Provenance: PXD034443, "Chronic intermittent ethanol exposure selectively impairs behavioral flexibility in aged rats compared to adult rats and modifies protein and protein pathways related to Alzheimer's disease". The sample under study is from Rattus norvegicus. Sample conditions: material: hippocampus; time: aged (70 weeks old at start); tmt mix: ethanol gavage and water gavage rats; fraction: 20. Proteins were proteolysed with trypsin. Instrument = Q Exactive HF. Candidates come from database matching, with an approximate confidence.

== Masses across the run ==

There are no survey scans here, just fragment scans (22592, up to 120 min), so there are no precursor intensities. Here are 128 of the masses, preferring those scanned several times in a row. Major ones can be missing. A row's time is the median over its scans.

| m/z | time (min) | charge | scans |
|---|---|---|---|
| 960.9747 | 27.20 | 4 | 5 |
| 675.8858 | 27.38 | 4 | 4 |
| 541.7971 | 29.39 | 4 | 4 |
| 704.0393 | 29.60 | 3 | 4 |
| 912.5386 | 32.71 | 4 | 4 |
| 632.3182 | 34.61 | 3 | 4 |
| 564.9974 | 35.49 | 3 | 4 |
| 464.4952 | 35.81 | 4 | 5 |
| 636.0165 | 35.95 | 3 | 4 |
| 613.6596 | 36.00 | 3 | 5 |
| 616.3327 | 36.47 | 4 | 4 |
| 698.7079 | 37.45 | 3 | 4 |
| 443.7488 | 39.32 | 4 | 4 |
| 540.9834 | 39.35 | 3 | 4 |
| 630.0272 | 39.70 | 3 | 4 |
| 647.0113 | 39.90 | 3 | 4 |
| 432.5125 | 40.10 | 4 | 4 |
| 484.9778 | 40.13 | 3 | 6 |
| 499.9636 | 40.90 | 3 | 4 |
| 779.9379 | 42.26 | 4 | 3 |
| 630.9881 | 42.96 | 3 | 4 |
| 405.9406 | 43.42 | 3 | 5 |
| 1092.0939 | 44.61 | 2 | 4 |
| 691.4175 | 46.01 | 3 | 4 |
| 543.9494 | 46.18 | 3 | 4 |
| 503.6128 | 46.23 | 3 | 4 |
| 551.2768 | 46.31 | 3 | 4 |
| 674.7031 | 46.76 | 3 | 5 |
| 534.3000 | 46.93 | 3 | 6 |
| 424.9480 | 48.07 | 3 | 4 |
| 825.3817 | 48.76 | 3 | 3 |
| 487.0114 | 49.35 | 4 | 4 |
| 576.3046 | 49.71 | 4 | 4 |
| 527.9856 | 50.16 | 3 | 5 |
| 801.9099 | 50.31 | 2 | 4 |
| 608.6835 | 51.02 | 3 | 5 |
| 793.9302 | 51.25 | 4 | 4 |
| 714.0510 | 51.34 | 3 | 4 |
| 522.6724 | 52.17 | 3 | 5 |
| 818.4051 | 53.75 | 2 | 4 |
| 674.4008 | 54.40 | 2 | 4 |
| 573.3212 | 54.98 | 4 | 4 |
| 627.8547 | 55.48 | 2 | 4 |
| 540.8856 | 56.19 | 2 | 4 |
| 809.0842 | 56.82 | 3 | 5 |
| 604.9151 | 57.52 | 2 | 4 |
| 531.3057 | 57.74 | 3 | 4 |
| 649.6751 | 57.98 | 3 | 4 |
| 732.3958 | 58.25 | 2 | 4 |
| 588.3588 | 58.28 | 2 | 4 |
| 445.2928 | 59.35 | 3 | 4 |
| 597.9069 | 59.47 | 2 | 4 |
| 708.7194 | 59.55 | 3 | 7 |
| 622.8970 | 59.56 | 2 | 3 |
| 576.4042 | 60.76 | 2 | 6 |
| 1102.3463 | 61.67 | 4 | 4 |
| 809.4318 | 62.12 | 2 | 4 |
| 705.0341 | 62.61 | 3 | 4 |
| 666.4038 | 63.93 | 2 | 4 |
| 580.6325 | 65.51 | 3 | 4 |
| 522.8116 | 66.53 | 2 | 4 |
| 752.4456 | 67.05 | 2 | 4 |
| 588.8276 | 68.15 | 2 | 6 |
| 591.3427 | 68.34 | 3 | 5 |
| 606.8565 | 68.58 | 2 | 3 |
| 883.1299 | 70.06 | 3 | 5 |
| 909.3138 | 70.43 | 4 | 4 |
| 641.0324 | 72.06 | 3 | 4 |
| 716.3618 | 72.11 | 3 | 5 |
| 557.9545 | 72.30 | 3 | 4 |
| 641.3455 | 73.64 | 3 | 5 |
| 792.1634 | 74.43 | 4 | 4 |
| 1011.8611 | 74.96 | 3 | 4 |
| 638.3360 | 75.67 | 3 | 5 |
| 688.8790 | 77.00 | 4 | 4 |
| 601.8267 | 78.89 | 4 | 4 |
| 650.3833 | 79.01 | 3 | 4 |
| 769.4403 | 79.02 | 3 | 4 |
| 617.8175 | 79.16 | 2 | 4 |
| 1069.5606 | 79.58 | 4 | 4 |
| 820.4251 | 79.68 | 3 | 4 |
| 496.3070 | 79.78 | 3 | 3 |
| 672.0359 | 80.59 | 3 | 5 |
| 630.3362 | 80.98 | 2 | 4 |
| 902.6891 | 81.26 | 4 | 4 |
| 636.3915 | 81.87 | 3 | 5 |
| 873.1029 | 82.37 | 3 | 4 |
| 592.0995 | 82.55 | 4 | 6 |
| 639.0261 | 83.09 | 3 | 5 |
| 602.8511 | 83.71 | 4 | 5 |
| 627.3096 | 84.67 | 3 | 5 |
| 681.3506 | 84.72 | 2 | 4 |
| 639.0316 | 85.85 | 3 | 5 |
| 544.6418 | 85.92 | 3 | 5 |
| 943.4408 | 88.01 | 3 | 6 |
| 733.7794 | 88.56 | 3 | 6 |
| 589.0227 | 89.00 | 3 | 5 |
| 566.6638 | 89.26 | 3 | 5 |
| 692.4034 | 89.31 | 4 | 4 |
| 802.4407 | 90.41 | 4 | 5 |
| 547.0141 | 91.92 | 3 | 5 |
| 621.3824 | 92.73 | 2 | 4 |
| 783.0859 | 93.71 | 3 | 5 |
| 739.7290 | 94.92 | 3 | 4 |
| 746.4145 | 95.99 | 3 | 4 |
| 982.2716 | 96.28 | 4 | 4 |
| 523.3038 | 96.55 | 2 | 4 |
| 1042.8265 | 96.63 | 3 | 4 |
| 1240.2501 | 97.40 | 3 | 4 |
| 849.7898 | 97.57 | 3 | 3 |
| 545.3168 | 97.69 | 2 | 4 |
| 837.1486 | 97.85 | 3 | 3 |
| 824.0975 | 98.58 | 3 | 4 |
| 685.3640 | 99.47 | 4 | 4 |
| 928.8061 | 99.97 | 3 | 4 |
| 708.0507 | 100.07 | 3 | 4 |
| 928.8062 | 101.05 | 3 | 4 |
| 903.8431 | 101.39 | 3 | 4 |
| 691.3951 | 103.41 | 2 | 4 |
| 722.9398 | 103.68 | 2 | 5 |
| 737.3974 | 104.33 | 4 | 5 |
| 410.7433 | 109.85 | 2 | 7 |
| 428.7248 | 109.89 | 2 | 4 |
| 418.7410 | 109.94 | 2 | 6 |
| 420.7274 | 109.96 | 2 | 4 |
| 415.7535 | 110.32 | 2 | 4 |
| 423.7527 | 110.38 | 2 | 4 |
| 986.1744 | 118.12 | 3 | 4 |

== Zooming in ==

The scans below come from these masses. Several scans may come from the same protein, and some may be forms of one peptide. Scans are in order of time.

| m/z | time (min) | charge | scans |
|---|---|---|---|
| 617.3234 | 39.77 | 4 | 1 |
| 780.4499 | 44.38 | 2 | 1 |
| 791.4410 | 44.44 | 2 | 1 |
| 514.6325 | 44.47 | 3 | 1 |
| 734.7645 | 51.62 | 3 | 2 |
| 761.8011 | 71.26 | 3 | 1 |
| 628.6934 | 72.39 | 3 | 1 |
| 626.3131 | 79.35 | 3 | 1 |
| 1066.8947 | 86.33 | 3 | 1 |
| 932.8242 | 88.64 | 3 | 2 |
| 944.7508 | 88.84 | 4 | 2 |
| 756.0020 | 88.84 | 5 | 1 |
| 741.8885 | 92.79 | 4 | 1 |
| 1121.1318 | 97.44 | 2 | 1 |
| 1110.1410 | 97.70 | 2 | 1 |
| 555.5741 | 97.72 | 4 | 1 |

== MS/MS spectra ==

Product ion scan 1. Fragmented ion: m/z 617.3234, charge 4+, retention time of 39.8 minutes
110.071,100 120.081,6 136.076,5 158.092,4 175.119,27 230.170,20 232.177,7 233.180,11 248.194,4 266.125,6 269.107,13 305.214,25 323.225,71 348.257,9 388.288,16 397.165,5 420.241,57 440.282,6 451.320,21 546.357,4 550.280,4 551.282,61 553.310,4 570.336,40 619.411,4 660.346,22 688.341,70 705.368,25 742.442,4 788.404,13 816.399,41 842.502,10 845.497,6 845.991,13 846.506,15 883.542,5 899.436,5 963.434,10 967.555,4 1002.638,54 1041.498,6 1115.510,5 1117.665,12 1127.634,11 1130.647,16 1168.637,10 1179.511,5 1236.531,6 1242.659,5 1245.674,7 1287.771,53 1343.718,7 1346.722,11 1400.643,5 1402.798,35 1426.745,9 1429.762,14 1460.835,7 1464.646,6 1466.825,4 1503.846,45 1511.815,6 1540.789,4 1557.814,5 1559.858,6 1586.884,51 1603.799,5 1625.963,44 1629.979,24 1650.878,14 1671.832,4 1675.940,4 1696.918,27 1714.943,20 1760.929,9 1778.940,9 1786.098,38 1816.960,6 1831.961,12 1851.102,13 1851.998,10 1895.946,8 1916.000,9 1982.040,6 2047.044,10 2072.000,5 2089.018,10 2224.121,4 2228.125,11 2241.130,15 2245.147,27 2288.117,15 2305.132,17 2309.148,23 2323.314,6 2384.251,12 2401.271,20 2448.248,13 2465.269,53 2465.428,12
Peaks accounted for: 175.119 -> y1 +R, 570.336 -> y5, 1002.638 -> y6 +K(tmtpro), 1117.665 -> y7 +D, 1287.771 -> y9 +GL, 1402.798 -> y10 +D, 1503.846 -> y11 +T, 1650.878 -> y12 +M(ox), 1778.940 -> y13 +Q, 1916.000 -> y14 +H, 2047.044 -> y15 +M, 420.241 -> b1 +(tmtpro)-N(deam), 551.282 -> b2 +M, 688.341 -> b3 +H, 816.399 -> b4 +Q, 963.434 -> b5 +M(ox), 1179.511 -> b7 +TD, 1236.531 -> b8 +G, 1464.646 -> b10 +LD, 158.092 -> y1-NH3, 553.310 -> y5-NH3, 1586.884 -> y12-CH4SO, 1714.943 -> y13-CH4SO, 1760.929 -> y13-H2O, 1851.998 -> y14-CH4SO, 899.436 -> b5-CH4SO, 1115.510 -> b7-CH4SO, 1400.643 -> b10-CH4SO, 660.346 -> a3, 788.404 -> a4, 266.125 -> internal-HQ, 269.107 -> internal-MH, 397.165 -> internal-MHQ, 110.071 -> imm(H), 305.214 -> cleaved tag
Rank 1: (tmtpro)-N(deam)MHQM(ox)TDGLDK(tmtpro)PGQIR
Confidence: 99%

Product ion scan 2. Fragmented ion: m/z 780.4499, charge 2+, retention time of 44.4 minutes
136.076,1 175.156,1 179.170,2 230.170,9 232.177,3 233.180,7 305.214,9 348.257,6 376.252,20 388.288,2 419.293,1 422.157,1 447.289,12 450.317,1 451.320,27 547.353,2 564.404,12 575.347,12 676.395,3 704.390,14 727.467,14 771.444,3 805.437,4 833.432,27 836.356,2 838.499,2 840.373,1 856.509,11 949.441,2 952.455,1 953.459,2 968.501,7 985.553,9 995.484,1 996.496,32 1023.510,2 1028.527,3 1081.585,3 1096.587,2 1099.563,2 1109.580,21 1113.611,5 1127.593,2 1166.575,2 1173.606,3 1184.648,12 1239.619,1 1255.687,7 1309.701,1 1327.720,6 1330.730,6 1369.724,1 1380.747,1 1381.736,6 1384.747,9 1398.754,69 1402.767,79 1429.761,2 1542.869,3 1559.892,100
Peaks accounted for: 451.320 -> y1 +K(tmtpro), 564.404 -> y2 +I, 727.467 -> y3 +Y, 856.509 -> y4 +E, 985.553 -> y5 +E, 1113.611 -> y6 +Q, 1184.648 -> y7 +A, 376.252 -> b1 +(tmtpro)-A, 447.289 -> b2 +A, 575.347 -> b3 +Q, 704.390 -> b4 +E, 833.432 -> b5 +E, 996.496 -> b6 +Y, 1109.580 -> b7 +I, 838.499 -> y4-H2O, 1096.587 -> y6-NH3, 348.257 -> a1, 419.293 -> a2, 547.353 -> a3, 676.395 -> a4, 805.437 -> a5, 968.501 -> a6, 1081.585 -> a7, 771.444 -> precursor-H2O²⁺, 1559.892 -> precursor, 422.157 -> internal-EEY, 136.076 -> imm(Y), 305.214 -> cleaved tag
Rank 1: (tmtpro)-AAQEEYIK(tmtpro)
Confidence: 99%

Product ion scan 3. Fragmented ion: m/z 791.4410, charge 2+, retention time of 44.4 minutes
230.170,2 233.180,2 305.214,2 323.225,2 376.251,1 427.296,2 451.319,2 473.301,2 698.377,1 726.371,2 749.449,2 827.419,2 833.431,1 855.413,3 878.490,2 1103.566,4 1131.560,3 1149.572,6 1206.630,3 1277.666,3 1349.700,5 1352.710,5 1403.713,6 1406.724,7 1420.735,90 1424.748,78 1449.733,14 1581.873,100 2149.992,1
Peaks accounted for: 451.319 -> y1 +K(tmtpro), 878.490 -> y4 +E(na)YI, 1206.630 -> y7 +AQE, 376.251 -> b1 +(tmtpro)-A, 855.413 -> b5, 1131.560 -> b7 +YI, 827.419 -> a5, 1103.566 -> a7, 1581.873 -> precursor, 305.214 -> cleaved tag
Rank 1: (tmtpro)-AAQEEYIK(tmtpro) and a sodium ion in place of a proton (+21.982 Da), position not fixed by the fragments
Confidence: 40%

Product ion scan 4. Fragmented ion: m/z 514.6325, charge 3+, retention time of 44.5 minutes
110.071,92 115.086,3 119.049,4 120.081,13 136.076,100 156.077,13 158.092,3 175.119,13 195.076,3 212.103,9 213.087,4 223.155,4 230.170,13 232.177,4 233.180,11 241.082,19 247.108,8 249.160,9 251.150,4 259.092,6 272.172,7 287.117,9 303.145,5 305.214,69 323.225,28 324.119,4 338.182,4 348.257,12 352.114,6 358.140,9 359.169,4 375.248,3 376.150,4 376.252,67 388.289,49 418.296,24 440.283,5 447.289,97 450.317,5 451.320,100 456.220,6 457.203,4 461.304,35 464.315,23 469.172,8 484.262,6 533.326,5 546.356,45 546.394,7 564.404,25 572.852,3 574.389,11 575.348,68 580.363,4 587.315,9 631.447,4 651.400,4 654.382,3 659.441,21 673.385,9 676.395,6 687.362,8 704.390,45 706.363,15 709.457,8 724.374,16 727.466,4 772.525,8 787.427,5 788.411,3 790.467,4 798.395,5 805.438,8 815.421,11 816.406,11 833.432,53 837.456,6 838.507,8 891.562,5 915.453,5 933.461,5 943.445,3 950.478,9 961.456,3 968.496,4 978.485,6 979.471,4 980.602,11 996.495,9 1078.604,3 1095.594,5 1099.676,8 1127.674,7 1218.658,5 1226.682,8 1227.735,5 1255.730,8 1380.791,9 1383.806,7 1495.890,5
Peaks accounted for: no assignments
Rank 1: no reliable match

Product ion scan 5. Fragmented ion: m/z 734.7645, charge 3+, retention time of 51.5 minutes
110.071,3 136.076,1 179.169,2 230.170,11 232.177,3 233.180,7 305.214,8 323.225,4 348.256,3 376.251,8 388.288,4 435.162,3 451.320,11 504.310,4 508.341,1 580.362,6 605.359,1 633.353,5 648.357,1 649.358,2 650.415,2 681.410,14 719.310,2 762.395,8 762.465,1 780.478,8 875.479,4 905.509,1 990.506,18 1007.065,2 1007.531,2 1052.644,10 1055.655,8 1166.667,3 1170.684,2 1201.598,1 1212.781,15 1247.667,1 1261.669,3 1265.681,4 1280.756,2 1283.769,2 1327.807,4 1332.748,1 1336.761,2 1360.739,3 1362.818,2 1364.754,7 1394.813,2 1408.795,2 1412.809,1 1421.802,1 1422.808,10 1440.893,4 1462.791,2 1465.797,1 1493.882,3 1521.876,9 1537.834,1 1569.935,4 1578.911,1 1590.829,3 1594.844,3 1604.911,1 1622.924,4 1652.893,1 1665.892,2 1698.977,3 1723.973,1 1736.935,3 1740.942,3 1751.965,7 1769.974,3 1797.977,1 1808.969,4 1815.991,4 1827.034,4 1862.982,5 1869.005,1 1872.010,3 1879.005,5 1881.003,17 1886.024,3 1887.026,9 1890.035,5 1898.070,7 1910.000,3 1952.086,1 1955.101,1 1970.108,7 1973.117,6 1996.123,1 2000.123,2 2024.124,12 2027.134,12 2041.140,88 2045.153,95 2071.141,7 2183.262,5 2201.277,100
Peaks accounted for: 451.320 -> y1 +K(tmtpro), 580.362 -> y2 +E, 681.410 -> y3 +T, 780.478 -> y4 +V, 1212.781 -> y5 +K(tmtpro), 1327.807 -> y6 +D, 1440.893 -> y7 +L, 1569.935 -> y8 +E, 1698.977 -> y9 +E, 1827.034 -> y10 +Q, 376.251 -> b1 +(tmtpro)-A, 504.310 -> b2 +Q, 633.353 -> b3 +E, 762.395 -> b4 +E, 875.479 -> b5 +L, 990.506 -> b6 +D, 1422.808 -> b7 +K(tmtpro), 1521.876 -> b8 +V, 1622.924 -> b9 +T, 1751.965 -> b10 +E, 762.465 -> y4-H2O, 905.509 -> y10-NH3²⁺, 1604.911 -> b9-H2O, 348.256 -> a1, 605.359 -> a3, 1394.813 -> a7, 1493.882 -> a8, 1723.973 -> a10, 305.214 -> cleaved tag
Rank 1: (tmtpro)-AQEELDK(tmtpro)VTEK(tmtpro)
Confidence: 99%

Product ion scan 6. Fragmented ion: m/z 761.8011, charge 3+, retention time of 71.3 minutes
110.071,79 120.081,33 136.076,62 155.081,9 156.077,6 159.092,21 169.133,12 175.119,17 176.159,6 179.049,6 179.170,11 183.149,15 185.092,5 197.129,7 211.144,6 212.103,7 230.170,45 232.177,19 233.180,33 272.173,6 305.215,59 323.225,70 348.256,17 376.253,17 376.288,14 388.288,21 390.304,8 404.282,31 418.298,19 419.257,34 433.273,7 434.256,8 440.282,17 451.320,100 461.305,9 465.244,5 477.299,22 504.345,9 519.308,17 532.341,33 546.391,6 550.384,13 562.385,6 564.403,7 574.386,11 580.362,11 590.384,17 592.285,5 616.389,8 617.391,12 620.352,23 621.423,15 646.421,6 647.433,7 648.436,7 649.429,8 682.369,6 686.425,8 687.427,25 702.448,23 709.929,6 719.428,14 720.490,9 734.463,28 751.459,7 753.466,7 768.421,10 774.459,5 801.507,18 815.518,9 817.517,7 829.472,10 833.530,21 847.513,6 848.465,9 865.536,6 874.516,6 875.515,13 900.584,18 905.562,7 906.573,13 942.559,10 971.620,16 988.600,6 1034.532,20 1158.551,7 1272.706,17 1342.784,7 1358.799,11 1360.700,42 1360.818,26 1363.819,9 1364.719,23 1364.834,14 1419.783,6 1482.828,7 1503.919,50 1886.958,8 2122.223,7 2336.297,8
Peaks accounted for: 451.320 -> y1 +K(tmtpro), 865.536 -> y5, 433.273 -> y5²⁺, 649.429 -> y6²⁺ +K(tmtpro), 847.513 -> y10²⁺, 376.253 -> b1 +(tmtpro)-A, 477.299 -> b2 +T, 590.384 -> b3 +L, 687.427 -> b4 +P, 774.459 -> b5 +S, 709.929 -> b8²⁺ +PDK(tmtpro), 348.256 -> a1, 562.385 -> a3, 120.081 -> imm(F), 305.215 -> cleaved tag
Rank 1: (tmtpro)-ATLPSPDK(tmtpro)LPGFK(tmtpro)
Confidence: 99%

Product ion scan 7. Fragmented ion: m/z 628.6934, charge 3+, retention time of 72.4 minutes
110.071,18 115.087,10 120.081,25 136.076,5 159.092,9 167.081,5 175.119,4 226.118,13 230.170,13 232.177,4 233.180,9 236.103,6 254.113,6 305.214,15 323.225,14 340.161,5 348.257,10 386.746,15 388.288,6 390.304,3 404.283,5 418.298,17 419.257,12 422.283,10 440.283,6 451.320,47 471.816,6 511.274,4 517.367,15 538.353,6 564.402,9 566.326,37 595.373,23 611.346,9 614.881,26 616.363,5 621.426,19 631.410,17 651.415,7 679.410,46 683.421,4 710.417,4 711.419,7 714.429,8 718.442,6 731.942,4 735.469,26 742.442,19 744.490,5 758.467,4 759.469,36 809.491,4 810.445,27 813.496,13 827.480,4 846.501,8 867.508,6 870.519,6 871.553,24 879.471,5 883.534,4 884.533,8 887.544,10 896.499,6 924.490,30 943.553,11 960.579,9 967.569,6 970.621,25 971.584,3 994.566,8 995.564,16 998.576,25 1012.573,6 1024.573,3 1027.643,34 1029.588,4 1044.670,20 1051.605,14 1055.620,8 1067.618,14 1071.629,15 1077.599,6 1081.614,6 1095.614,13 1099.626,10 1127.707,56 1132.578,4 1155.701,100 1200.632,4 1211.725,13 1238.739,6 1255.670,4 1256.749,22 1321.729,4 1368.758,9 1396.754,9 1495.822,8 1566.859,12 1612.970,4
Peaks accounted for: 451.320 -> y1 +K(tmtpro), 564.402 -> y2 +L, 621.426 -> y3 +G, 735.469 -> y4 +N, 960.579 -> y6 +PQ, 419.257 -> b1 +(tmtpro)-N, 566.326 -> b2 +F, 679.410 -> b3 +L, 810.445 -> b4 +M, 924.490 -> b5 +N, 718.442 -> y4-NH3, 846.501 -> y5-NH3, 943.553 -> y6-NH3, 1132.578 -> b7-NH3, 651.415 -> a3, 896.499 -> a5, 340.161 -> internal-NPQ, 120.081 -> imm(F), 305.214 -> cleaved tag
Rank 1: (tmtpro)-NFLMNPQNGLK(tmtpro)
Confidence: 99%

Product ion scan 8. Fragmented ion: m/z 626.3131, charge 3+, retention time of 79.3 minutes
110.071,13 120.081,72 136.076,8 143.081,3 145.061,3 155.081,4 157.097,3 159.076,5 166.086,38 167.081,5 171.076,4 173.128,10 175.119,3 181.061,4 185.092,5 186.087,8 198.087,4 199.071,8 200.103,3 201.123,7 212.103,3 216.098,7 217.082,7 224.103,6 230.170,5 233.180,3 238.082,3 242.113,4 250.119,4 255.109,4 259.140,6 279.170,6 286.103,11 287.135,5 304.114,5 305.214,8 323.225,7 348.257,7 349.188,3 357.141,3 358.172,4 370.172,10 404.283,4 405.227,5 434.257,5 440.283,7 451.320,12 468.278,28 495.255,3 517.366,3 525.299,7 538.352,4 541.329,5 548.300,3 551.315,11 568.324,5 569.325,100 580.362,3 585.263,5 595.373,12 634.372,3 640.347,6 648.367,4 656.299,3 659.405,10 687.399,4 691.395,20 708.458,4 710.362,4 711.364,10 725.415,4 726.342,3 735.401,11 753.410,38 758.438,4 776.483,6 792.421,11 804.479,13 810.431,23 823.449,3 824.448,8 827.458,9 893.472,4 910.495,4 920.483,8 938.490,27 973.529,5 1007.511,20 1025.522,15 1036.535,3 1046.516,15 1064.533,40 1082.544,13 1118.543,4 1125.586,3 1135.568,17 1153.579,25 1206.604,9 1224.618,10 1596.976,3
Peaks accounted for: 166.086 -> y1 +F, 279.170 -> y2 +L, 468.278 -> b1 +(tmtpro)-Y, 569.325 -> b2 +T, 753.410 -> b4 +PS, 810.431 -> b5 +G, 938.490 -> b6 +Q, 1025.522 -> b7 +S, 1082.544 -> b8 +G, 1153.579 -> b9 +A, 1224.618 -> b10 +A, 551.315 -> b2-H2O, 648.367 -> b3-H2O, 735.401 -> b4-H2O, 792.421 -> b5-H2O, 920.483 -> b6-H2O, 1007.511 -> b7-H2O, 1064.533 -> b8-H2O, 1135.568 -> b9-H2O, 1206.604 -> b10-H2O, 440.283 -> a1, 541.329 -> a2, 725.415 -> a4, 910.495 -> a6, 1125.586 -> a9, 143.081 -> internal-AA, 145.061 -> internal-SG, 157.097 -> internal-PS-CO, 159.076 -> internal-AS, 167.081 -> internal-PS-H2O, 173.128 -> internal-SL-CO, 185.092 -> internal-PS, 186.087 -> internal-GQ, 198.087 -> internal-QS-H2O, 199.071 -> internal-SE-H2O, 200.103 -> internal-GAA, 201.123 -> internal-SL, 216.098 -> internal-QS, 217.082 -> internal-SE, 224.103 -> internal-PSG-H2O, 242.113 -> internal-PSG, 286.103 -> internal-SES-H2O, 287.135 -> internal-SGAA, 304.114 -> internal-SES, 370.172 -> internal-PSGQ, 120.081 -> imm(F), 136.076 -> imm(Y), 305.214 -> cleaved tag
Rank 1: (tmtpro)-YTPSGQSGAAASESLF
Confidence: 99%

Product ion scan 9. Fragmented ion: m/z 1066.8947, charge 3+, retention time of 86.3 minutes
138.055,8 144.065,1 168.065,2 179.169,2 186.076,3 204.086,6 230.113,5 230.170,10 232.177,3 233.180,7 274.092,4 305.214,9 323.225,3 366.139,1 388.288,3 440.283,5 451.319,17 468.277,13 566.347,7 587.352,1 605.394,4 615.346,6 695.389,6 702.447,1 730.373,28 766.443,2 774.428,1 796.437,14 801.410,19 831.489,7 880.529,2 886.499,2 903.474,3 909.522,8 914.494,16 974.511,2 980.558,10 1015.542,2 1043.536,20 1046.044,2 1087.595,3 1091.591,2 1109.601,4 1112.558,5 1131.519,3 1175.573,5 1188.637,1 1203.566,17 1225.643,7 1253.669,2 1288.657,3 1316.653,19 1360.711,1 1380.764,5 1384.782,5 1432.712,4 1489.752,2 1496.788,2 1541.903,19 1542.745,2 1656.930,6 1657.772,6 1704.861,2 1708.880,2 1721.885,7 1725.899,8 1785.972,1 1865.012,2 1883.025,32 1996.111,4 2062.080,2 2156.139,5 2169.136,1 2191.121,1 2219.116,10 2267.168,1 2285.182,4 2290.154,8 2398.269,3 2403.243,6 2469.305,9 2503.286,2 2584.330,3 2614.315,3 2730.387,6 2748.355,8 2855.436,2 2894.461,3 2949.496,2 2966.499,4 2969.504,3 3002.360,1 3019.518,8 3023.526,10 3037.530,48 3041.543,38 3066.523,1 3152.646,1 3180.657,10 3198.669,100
Peaks accounted for: 451.319 -> y1 +K(tmtpro), 566.347 -> y2 +D, 695.389 -> y3 +E, 796.437 -> y4 +T, 909.522 -> y5 +L, 980.558 -> y6 +A, 1109.601 -> y7 +E, 1541.903 -> y8 +K(tmtpro), 1656.930 -> y9 +D, 1785.972 -> y10 +E, 1883.025 -> y11 +P, 1996.111 -> y12 +L, 2156.139 -> y13 +C(cam), 2285.182 -> y14 +E, 2398.269 -> y15 +L, 2469.305 -> y16 +A, 2584.330 -> y17 +D, 468.277 -> b1 +(tmtpro)-Y, 615.346 -> b2 +F, 730.373 -> b3 +D, 801.410 -> b4 +A, 914.494 -> b5 +L, 1043.536 -> b6 +E, 1203.566 -> b7 +C(cam), 1316.653 -> b8 +L, 1542.745 -> b10 +PE, 1657.772 -> b11 +D, 2219.116 -> b13 +K(tmtpro)E, 2290.154 -> b14 +A, 2403.243 -> b15 +L, 2748.355 -> b18 +TED, 1091.591 -> y7-H2O, 1865.012 -> y11-H2O, 2267.168 -> y14-H2O, 440.283 -> a1, 587.352 -> a2, 886.499 -> a5, 1015.542 -> a6, 1175.573 -> a7, 1288.657 -> a8, 2191.121 -> a13, 3198.669 -> precursor, 774.428 -> internal-PEDK(tmtpro), 903.474 -> internal-PEDK(tmtpro)E, 974.511 -> internal-PEDK(tmtpro)EA, 305.214 -> cleaved tag
Rank 1: (tmtpro)-YFDALEC(cam)LPEDK(tmtpro)EALTEDK(tmtpro)
Confidence: 99%

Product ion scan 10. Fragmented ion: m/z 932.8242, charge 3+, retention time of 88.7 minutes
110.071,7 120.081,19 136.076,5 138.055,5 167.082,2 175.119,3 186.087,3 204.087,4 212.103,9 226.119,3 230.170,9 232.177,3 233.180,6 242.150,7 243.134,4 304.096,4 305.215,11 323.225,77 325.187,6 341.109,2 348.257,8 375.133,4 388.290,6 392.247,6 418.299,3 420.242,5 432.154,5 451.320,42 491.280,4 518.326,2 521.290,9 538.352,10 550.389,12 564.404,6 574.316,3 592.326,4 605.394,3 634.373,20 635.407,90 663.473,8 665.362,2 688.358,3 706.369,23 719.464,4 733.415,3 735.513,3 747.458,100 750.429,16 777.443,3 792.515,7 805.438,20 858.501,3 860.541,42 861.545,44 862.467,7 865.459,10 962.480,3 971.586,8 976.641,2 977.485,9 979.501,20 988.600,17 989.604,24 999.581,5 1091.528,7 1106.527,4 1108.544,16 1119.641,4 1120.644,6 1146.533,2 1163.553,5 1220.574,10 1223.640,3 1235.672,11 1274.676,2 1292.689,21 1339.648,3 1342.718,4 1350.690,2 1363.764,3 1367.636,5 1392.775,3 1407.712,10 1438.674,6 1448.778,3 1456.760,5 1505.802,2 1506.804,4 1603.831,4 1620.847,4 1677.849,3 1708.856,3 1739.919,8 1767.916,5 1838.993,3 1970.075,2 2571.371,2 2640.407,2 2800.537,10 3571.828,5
Peaks accounted for: 451.320 -> y1 +K(tmtpro), 538.352 -> y2 +S, 635.407 -> y3 +P, 750.429 -> y4 +D, 865.459 -> y5 +D, 979.501 -> y6 +N, 1108.544 -> y7 +E, 392.247 -> b1 +(tmtpro)-S, 521.290 -> b2 +E, 634.373 -> b3 +L, 747.458 -> b4 +L, 860.541 -> b5 +I, 988.600 -> b6 +Q, 1119.641 -> b7 +M, 962.480 -> y6-NH3, 1091.528 -> y7-NH3, 719.464 -> a4, 186.087 -> internal-GGA, 242.150 -> internal-IQ, 243.134 -> internal-EL, 304.096 -> internal-MDG, 375.133 -> internal-QMD, 432.154 -> internal-QMDG, 305.215 -> cleaved tag, 861.545 -> b5 iso1
Rank 1: (tmtpro)-SELLIQMDGVGGALENDDPSK(tmtpro)
Confidence: 99%

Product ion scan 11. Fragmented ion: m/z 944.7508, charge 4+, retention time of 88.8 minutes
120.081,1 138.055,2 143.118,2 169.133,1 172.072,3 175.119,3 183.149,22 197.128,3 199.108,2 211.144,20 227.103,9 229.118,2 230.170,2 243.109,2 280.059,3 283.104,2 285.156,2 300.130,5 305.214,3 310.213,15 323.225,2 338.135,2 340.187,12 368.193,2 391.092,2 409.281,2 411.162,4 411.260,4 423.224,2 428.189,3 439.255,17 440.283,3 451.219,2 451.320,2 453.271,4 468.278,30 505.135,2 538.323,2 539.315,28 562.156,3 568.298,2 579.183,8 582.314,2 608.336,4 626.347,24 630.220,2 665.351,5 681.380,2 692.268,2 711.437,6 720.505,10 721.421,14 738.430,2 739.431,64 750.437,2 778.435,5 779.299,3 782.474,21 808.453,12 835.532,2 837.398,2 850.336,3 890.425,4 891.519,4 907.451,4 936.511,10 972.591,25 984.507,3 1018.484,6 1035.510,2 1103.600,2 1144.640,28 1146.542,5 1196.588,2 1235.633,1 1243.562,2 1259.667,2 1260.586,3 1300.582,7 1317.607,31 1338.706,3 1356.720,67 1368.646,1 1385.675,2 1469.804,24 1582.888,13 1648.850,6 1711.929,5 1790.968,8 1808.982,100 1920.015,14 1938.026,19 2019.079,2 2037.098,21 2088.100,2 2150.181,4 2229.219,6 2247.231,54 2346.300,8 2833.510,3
Peaks accounted for: 175.119 -> y1 +R, 720.505 -> y3 +LK(tmtpro), 835.532 -> y4 +D, 972.591 -> y5 +H, 1144.640 -> y7 +GD, 1259.667 -> y8 +D, 1356.720 -> y9 +P, 1469.804 -> y10 +L, 1582.888 -> y11 +I, 1711.929 -> y12 +E, 1808.982 -> y13 +P, 1938.026 -> y14 +E, 2037.098 -> y15 +V, 2150.181 -> y16 +I, 2247.231 -> y17 +P, 2346.300 -> y18 +V, 468.278 -> b1 +(tmtpro)-Y, 539.315 -> b2 +A, 626.347 -> b3 +S, 739.431 -> b4 +I, 890.425 -> b5 +C(triox), 1018.484 -> b6 +Q, 1146.542 -> b7 +Q, 1260.586 -> b8 +N, 1317.607 -> b9 +G, 1338.706 -> y9-H2O, 1790.968 -> y13-H2O, 1920.015 -> y14-H2O, 2019.079 -> y15-H2O, 2229.219 -> y17-H2O, 608.336 -> b3-H2O, 721.421 -> b4-H2O, 1243.562 -> b8-NH3, 1300.582 -> b9-NH3, 440.283 -> a1, 711.437 -> a4, 169.133 -> internal-VP-CO, 172.072 -> internal-NG, 183.149 -> internal-PI-CO, 197.128 -> internal-VP, 199.108 -> internal-EP-CO, 211.144 -> internal-PI, 227.103 -> internal-EP, 229.118 -> internal-VE, 243.109 -> internal-QN, 280.059 -> internal-C(triox)Q, 285.156 -> internal-NGI, 300.130 -> internal-QNG, 310.213 -> internal-IVP, 340.187 -> internal-PEI, 409.281 -> internal-VPIV, 428.189 -> internal-QQNG, 439.255 -> internal-PIVE, 453.271 -> internal-PEIL, 665.351 -> internal-PIVEPE, 305.214 -> cleaved tag
Rank 1: (tmtpro)-YASIC(triox)QQNGIVPIVEPEILPDGDHDLK(tmtpro)R
Confidence: 90%

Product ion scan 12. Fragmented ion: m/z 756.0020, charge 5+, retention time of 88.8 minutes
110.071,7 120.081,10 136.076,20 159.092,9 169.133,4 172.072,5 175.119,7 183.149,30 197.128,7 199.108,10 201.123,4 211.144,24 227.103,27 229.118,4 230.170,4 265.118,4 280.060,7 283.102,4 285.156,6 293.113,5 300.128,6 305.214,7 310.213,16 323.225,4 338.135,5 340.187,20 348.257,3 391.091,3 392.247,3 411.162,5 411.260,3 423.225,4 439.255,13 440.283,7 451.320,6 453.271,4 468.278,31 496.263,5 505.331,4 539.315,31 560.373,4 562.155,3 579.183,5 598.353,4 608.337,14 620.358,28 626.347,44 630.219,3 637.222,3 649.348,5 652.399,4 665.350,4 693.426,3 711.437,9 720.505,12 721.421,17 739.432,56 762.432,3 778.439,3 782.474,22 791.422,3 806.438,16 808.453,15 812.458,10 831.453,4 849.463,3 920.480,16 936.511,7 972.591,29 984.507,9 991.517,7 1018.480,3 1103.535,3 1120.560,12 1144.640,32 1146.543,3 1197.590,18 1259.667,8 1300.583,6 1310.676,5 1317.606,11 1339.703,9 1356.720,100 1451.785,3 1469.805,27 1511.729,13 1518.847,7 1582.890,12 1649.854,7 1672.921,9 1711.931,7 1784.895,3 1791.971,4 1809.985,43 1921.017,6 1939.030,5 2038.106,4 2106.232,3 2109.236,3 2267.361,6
Same neutral mass as scan 11, in a different charge state and at about the same time. Recurring here: that scan's y3, y5, y7, y8, y9, y10, y11 and y12.
Peaks accounted for: 175.119 -> y1 +R, 720.505 -> y3 +LK(tmtpro), 972.591 -> y5 +HD, 1144.640 -> y7 +GD, 1259.667 -> y8 +D, 1356.720 -> y9 +P, 1469.805 -> y10 +L, 1582.890 -> y11 +I, 1711.931 -> y12 +E, 468.278 -> b1 +(tmtpro)-Y, 539.315 -> b2 +A, 626.347 -> b3 +S, 739.432 -> b4 +I, 1018.480 -> b6 +C(triox)Q, 1146.543 -> b7 +Q, 1317.606 -> b9 +NG, 1339.703 -> y9-NH3, 1451.785 -> y10-H2O, 1791.971 -> y13-NH3, 608.337 -> b3-H2O, 721.421 -> b4-H2O, 1300.583 -> b9-NH3, 440.283 -> a1, 598.353 -> a3, 711.437 -> a4, 169.133 -> internal-VP-CO, 172.072 -> internal-NG, 183.149 -> internal-PI-CO, 197.128 -> internal-VP, 199.108 -> internal-EP-CO, 201.123 -> internal-SI, 211.144 -> internal-PI, 227.103 -> internal-EP, 229.118 -> internal-VE, 280.060 -> internal-C(triox)Q, 285.156 -> internal-NGI, 300.128 -> internal-QNG, 310.213 -> internal-IVP, 340.187 -> internal-PEI, 439.255 -> internal-PIVE, 453.271 -> internal-PEIL, 637.222 -> internal-PDGDHD, 665.350 -> internal-PIVEPE, 110.071 -> imm(H), 136.076 -> imm(Y), 305.214 -> cleaved tag
Rank 1: (tmtpro)-YASIC(triox)QQNGIVPIVEPEILPDGDHDLK(tmtpro)R
Confidence: 85%

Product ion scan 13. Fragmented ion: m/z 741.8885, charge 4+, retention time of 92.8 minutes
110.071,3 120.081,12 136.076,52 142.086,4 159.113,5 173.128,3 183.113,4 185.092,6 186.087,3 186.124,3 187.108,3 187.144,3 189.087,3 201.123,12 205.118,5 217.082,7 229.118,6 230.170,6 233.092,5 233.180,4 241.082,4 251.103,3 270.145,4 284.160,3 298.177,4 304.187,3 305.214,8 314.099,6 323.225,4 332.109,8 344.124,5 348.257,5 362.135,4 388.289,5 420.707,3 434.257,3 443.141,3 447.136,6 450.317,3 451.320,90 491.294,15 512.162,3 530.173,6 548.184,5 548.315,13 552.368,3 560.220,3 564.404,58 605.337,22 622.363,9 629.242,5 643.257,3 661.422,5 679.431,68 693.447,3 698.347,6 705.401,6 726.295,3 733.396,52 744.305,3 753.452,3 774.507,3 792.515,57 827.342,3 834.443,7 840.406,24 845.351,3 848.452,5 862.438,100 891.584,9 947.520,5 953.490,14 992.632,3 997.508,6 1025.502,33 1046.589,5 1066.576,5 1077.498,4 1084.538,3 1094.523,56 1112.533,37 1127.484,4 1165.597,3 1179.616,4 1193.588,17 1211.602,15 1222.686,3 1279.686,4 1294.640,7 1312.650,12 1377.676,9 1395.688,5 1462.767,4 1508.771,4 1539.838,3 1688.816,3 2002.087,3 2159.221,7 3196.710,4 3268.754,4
Peaks accounted for: 451.320 -> y1 +K(tmtpro), 564.404 -> y2 +L, 679.431 -> y3 +D, 792.515 -> y4 +L, 891.584 -> y5 +V, 992.632 -> y6 +T, 1222.686 -> y8 +DD, 491.294 -> b1 +(tmtpro)-W, 548.315 -> b2 +G, 605.337 -> b3 +G, 733.396 -> b4 +Q, 862.438 -> b5 +E, 1025.502 -> b6 +Y, 1112.533 -> b7 +S, 1211.602 -> b8 +V, 1312.650 -> b9 +T, 661.422 -> y3-H2O, 774.507 -> y4-H2O, 1094.523 -> b7-H2O, 1193.588 -> b8-H2O, 1294.640 -> b9-H2O, 1395.688 -> b10-H2O, 1508.771 -> b11-H2O, 705.401 -> a4, 834.443 -> a5, 997.508 -> a6, 1084.538 -> a7, 159.113 -> internal-SV-CO, 173.128 -> internal-VT-CO, 183.113 -> internal-VT-H2O, 186.087 -> internal-GQ, 187.108 -> internal-SV, 189.087 -> internal-SE-CO, 201.123 -> internal-VT, 217.082 -> internal-SE, 229.118 -> internal-LD, 233.092 -> internal-YS-H2O, 251.103 -> internal-YS, 314.099 -> internal-SED-H2O, 332.109 -> internal-SED, 447.136 -> internal-SEDD, 136.076 -> imm(Y), 305.214 -> cleaved tag
Rank 1: (tmtpro)-WGGQEYSVTTLSEDDTVLDLK(tmtpro)
Confidence: 99%

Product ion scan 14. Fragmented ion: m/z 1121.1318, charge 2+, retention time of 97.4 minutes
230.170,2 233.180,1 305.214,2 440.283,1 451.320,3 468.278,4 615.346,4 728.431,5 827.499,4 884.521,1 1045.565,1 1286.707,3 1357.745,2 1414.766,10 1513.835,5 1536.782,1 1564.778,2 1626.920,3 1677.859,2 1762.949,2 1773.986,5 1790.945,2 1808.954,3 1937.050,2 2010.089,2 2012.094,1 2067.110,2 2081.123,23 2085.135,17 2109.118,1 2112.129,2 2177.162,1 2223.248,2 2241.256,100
Peaks accounted for: 451.320 -> y1 +K(tmtpro), 1045.565 -> y6, 1286.707 -> y9 +GAI, 1357.745 -> y10 +A, 1414.766 -> y11 +G, 1513.835 -> y12 +V, 1626.920 -> y13 +L, 1773.986 -> y14 +F, 468.278 -> b1 +(tmtpro)-Y, 615.346 -> b2 +F, 728.431 -> b3 +L, 827.499 -> b4 +V, 884.521 -> b5 +G, 1564.778 -> b12, 1677.859 -> b13 +L, 1790.945 -> b14 +L, 440.283 -> a1, 1536.782 -> a12, 1762.949 -> a14, 2241.256 -> precursor, 305.214 -> cleaved tag
Rank 1: (tmtpro)-YFLVGAGAIGC(cam)ELLK(tmtpro) plus a sodium ion in place of a proton (+21.982 Da), site not determined
Confidence: 90%

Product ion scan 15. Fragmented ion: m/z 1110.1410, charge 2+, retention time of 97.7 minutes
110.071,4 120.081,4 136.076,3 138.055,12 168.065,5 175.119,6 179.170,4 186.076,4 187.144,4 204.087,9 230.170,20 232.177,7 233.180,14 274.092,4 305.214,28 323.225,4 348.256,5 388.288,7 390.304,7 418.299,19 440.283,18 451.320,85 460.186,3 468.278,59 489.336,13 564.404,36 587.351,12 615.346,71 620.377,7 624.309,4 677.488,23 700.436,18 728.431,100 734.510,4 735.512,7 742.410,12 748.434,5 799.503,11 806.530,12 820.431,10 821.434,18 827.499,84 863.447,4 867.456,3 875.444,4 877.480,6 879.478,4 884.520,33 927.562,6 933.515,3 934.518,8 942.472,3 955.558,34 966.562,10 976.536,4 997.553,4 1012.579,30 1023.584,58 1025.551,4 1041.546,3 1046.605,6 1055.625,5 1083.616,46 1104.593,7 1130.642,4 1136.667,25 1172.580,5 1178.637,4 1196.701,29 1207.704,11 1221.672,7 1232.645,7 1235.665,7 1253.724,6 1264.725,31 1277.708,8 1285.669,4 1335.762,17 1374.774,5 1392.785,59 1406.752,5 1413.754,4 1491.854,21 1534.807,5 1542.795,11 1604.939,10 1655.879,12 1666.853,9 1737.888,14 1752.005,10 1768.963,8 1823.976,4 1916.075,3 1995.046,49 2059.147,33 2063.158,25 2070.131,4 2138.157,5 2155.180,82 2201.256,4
Relative to scan 14, the neutral mass is about 21.98 Da lighter. The peaks in common include that scan's b1, b2, b3, b4, b5 and y1. Shifted by that mass: scan 14's b12 to 1542.795, b13 to 1655.879, b14 to 1768.963, y6 to 1023.584, y9 to 1264.725.
Peaks accounted for: 451.320 -> y1 +K(tmtpro), 564.404 -> y2 +L, 677.488 -> y3 +L, 806.530 -> y4 +E, 966.562 -> y5 +C(cam), 1023.584 -> y6 +G, 1136.667 -> y7 +I, 1207.704 -> y8 +A, 1264.725 -> y9 +G, 1335.762 -> y10 +A, 1392.785 -> y11 +G, 1491.854 -> y12 +V, 1604.939 -> y13 +L, 1752.005 -> y14 +F, 468.278 -> b1 +(tmtpro)-Y, 615.346 -> b2 +F, 728.431 -> b3 +L, 827.499 -> b4 +V, 884.520 -> b5 +G, 955.558 -> b6 +A, 1012.579 -> b7 +G, 1083.616 -> b8 +A, 1196.701 -> b9 +I, 1253.724 -> b10 +G, 1413.754 -> b11 +C(cam), 1542.795 -> b12 +E, 1655.879 -> b13 +L, 1768.963 -> b14 +L, 1374.774 -> y11-H2O, 440.283 -> a1, 587.351 -> a2, 700.436 -> a3, 799.503 -> a4, 927.562 -> a6, 1055.625 -> a8, 460.186 -> internal-IGC(cam)E, 120.081 -> imm(F), 136.076 -> imm(Y), 305.214 -> cleaved tag
Rank 1: (tmtpro)-YFLVGAGAIGC(cam)ELLK(tmtpro)
Confidence: 99%
Likely interfering peptide: (tmtpro)-LAMQEFM(ox)ILPVGASSFR/2 at m/z 1109.09, with 175.119 -> y1, 489.336 -> b2, 620.377 -> b3, 624.309 -> y6, 748.434 -> b4, 820.431 -> y8, 877.480 -> b5, 933.515 -> y9, 1046.605 -> y10

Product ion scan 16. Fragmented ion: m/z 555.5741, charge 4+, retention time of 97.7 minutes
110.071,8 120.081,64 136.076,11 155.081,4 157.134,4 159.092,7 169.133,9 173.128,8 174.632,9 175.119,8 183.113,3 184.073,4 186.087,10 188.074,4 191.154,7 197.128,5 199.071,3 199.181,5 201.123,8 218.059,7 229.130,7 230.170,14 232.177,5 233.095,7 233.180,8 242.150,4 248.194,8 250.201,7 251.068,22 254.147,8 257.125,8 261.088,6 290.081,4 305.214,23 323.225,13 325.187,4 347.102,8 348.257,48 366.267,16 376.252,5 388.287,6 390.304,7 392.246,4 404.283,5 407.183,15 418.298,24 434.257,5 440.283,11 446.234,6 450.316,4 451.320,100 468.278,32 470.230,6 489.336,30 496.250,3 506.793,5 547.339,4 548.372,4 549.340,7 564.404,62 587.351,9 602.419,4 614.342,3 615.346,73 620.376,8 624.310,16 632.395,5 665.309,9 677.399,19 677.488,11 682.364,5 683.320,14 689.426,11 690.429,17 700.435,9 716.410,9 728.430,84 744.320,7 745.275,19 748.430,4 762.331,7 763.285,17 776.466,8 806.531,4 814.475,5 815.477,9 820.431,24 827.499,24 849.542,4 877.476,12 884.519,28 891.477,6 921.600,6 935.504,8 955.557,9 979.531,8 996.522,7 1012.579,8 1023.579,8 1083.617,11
Same neutral mass as scan 15, in a different charge state and at about the same time. Shared peaks include scan 15's b6, b7, b8, y1, y2, y3, y4 and y6.
Peaks accounted for: 451.320 -> y1 +K(tmtpro), 564.404 -> y2 +L, 677.488 -> y3 +L, 806.531 -> y4 +E, 1023.579 -> y6 +GC(cam), 468.278 -> b1 +(tmtpro)-Y, 615.346 -> b2 +F, 728.430 -> b3 +L, 827.499 -> b4 +V, 884.519 -> b5 +G, 955.557 -> b6 +A, 1012.579 -> b7 +G, 1083.617 -> b8 +A, 440.283 -> a1, 587.351 -> a2, 700.435 -> a3, 186.087 -> internal-GAG, 218.059 -> internal-GC(cam), 242.150 -> internal-GAI, 257.125 -> internal-GAGA, 290.081 -> internal-C(cam)E, 347.102 -> internal-GC(cam)E, 120.081 -> imm(F), 136.076 -> imm(Y), 305.214 -> cleaved tag
Rank 1: (tmtpro)-YFLVGAGAIGC(cam)ELLK(tmtpro)
Confidence: 99%

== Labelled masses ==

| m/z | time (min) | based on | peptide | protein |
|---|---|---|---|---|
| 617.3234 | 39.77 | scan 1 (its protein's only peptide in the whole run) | (tmtpro)-N(deam)MHQM(ox)TDGLDK(tmtpro)PGQIR | Slc6a1 (rests on one peptide) |
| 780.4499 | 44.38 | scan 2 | (tmtpro)-AAQEEYIK(tmtpro) | Aldoa |
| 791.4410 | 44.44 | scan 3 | (tmtpro)-AAQEEYIK(tmtpro) with a sodium ion in place of a proton (+21.982 Da); the site is not settled (only a guess) | Aldoa, if the peptide is right |
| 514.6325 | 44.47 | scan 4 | unknown | - |
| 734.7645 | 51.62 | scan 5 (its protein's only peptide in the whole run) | (tmtpro)-AQEELDK(tmtpro)VTEK(tmtpro) | Begain (rests on one peptide) |
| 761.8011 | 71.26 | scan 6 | (tmtpro)-ATLPSPDK(tmtpro)LPGFK(tmtpro) | Uba1 |
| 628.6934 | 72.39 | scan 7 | (tmtpro)-NFLMNPQNGLK(tmtpro) | Ublcp1 |
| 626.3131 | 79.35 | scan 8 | (tmtpro)-YTPSGQSGAAASESLF | Aldoa |
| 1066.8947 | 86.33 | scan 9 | (tmtpro)-YFDALEC(cam)LPEDK(tmtpro)EALTEDK(tmtpro) | Uba1 |
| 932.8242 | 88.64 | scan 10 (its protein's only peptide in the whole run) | (tmtpro)-SELLIQMDGVGGALENDDPSK(tmtpro) | Katnal1 (rests on one peptide) |
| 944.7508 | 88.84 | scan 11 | (tmtpro)-YASIC(triox)QQNGIVPIVEPEILPDGDHDLK(tmtpro)R | Aldoa (or a close relative) |
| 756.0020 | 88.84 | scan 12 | (tmtpro)-YASIC(triox)QQNGIVPIVEPEILPDGDHDLK(tmtpro)R | Aldoa (or a close relative) |
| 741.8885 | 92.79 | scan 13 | (tmtpro)-WGGQEYSVTTLSEDDTVLDLK(tmtpro) | Ublcp1 |
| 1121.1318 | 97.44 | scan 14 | (tmtpro)-YFLVGAGAIGC(cam)ELLK(tmtpro) plus a sodium ion in place of a proton (+21.982 Da), site not determined | Uba1 |
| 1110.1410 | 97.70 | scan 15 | (tmtpro)-YFLVGAGAIGC(cam)ELLK(tmtpro) | Uba1 |
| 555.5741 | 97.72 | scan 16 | (tmtpro)-YFLVGAGAIGC(cam)ELLK(tmtpro) | Uba1 |

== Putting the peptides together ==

- Scans 2, 8, 11 and 12: 3 peptides of Fructose-bisphosphate aldolase A (Aldoa, P05065). These scans cover residues 174-201, 323-330 and 343-358 of its 364 residues. 1 of the peptides could also come from a close relative. Scan 3 may belong here too.
- Scans 6, 9, 14, 15 and 16: 3 peptides of Ubiquitin-like modifier-activating enzyme 1 (Uba1, Q5U300). These scans cover residues 425-443, 471-485 and 831-843 of its 1058 residues.
- Scans 7 and 13: 2 peptides of Ubiquitin-like domain-containing CTD phosphatase 1 (Ublcp1, Q5FWT7). These scans cover residues 9-29 and 257-267 of its 318 residues.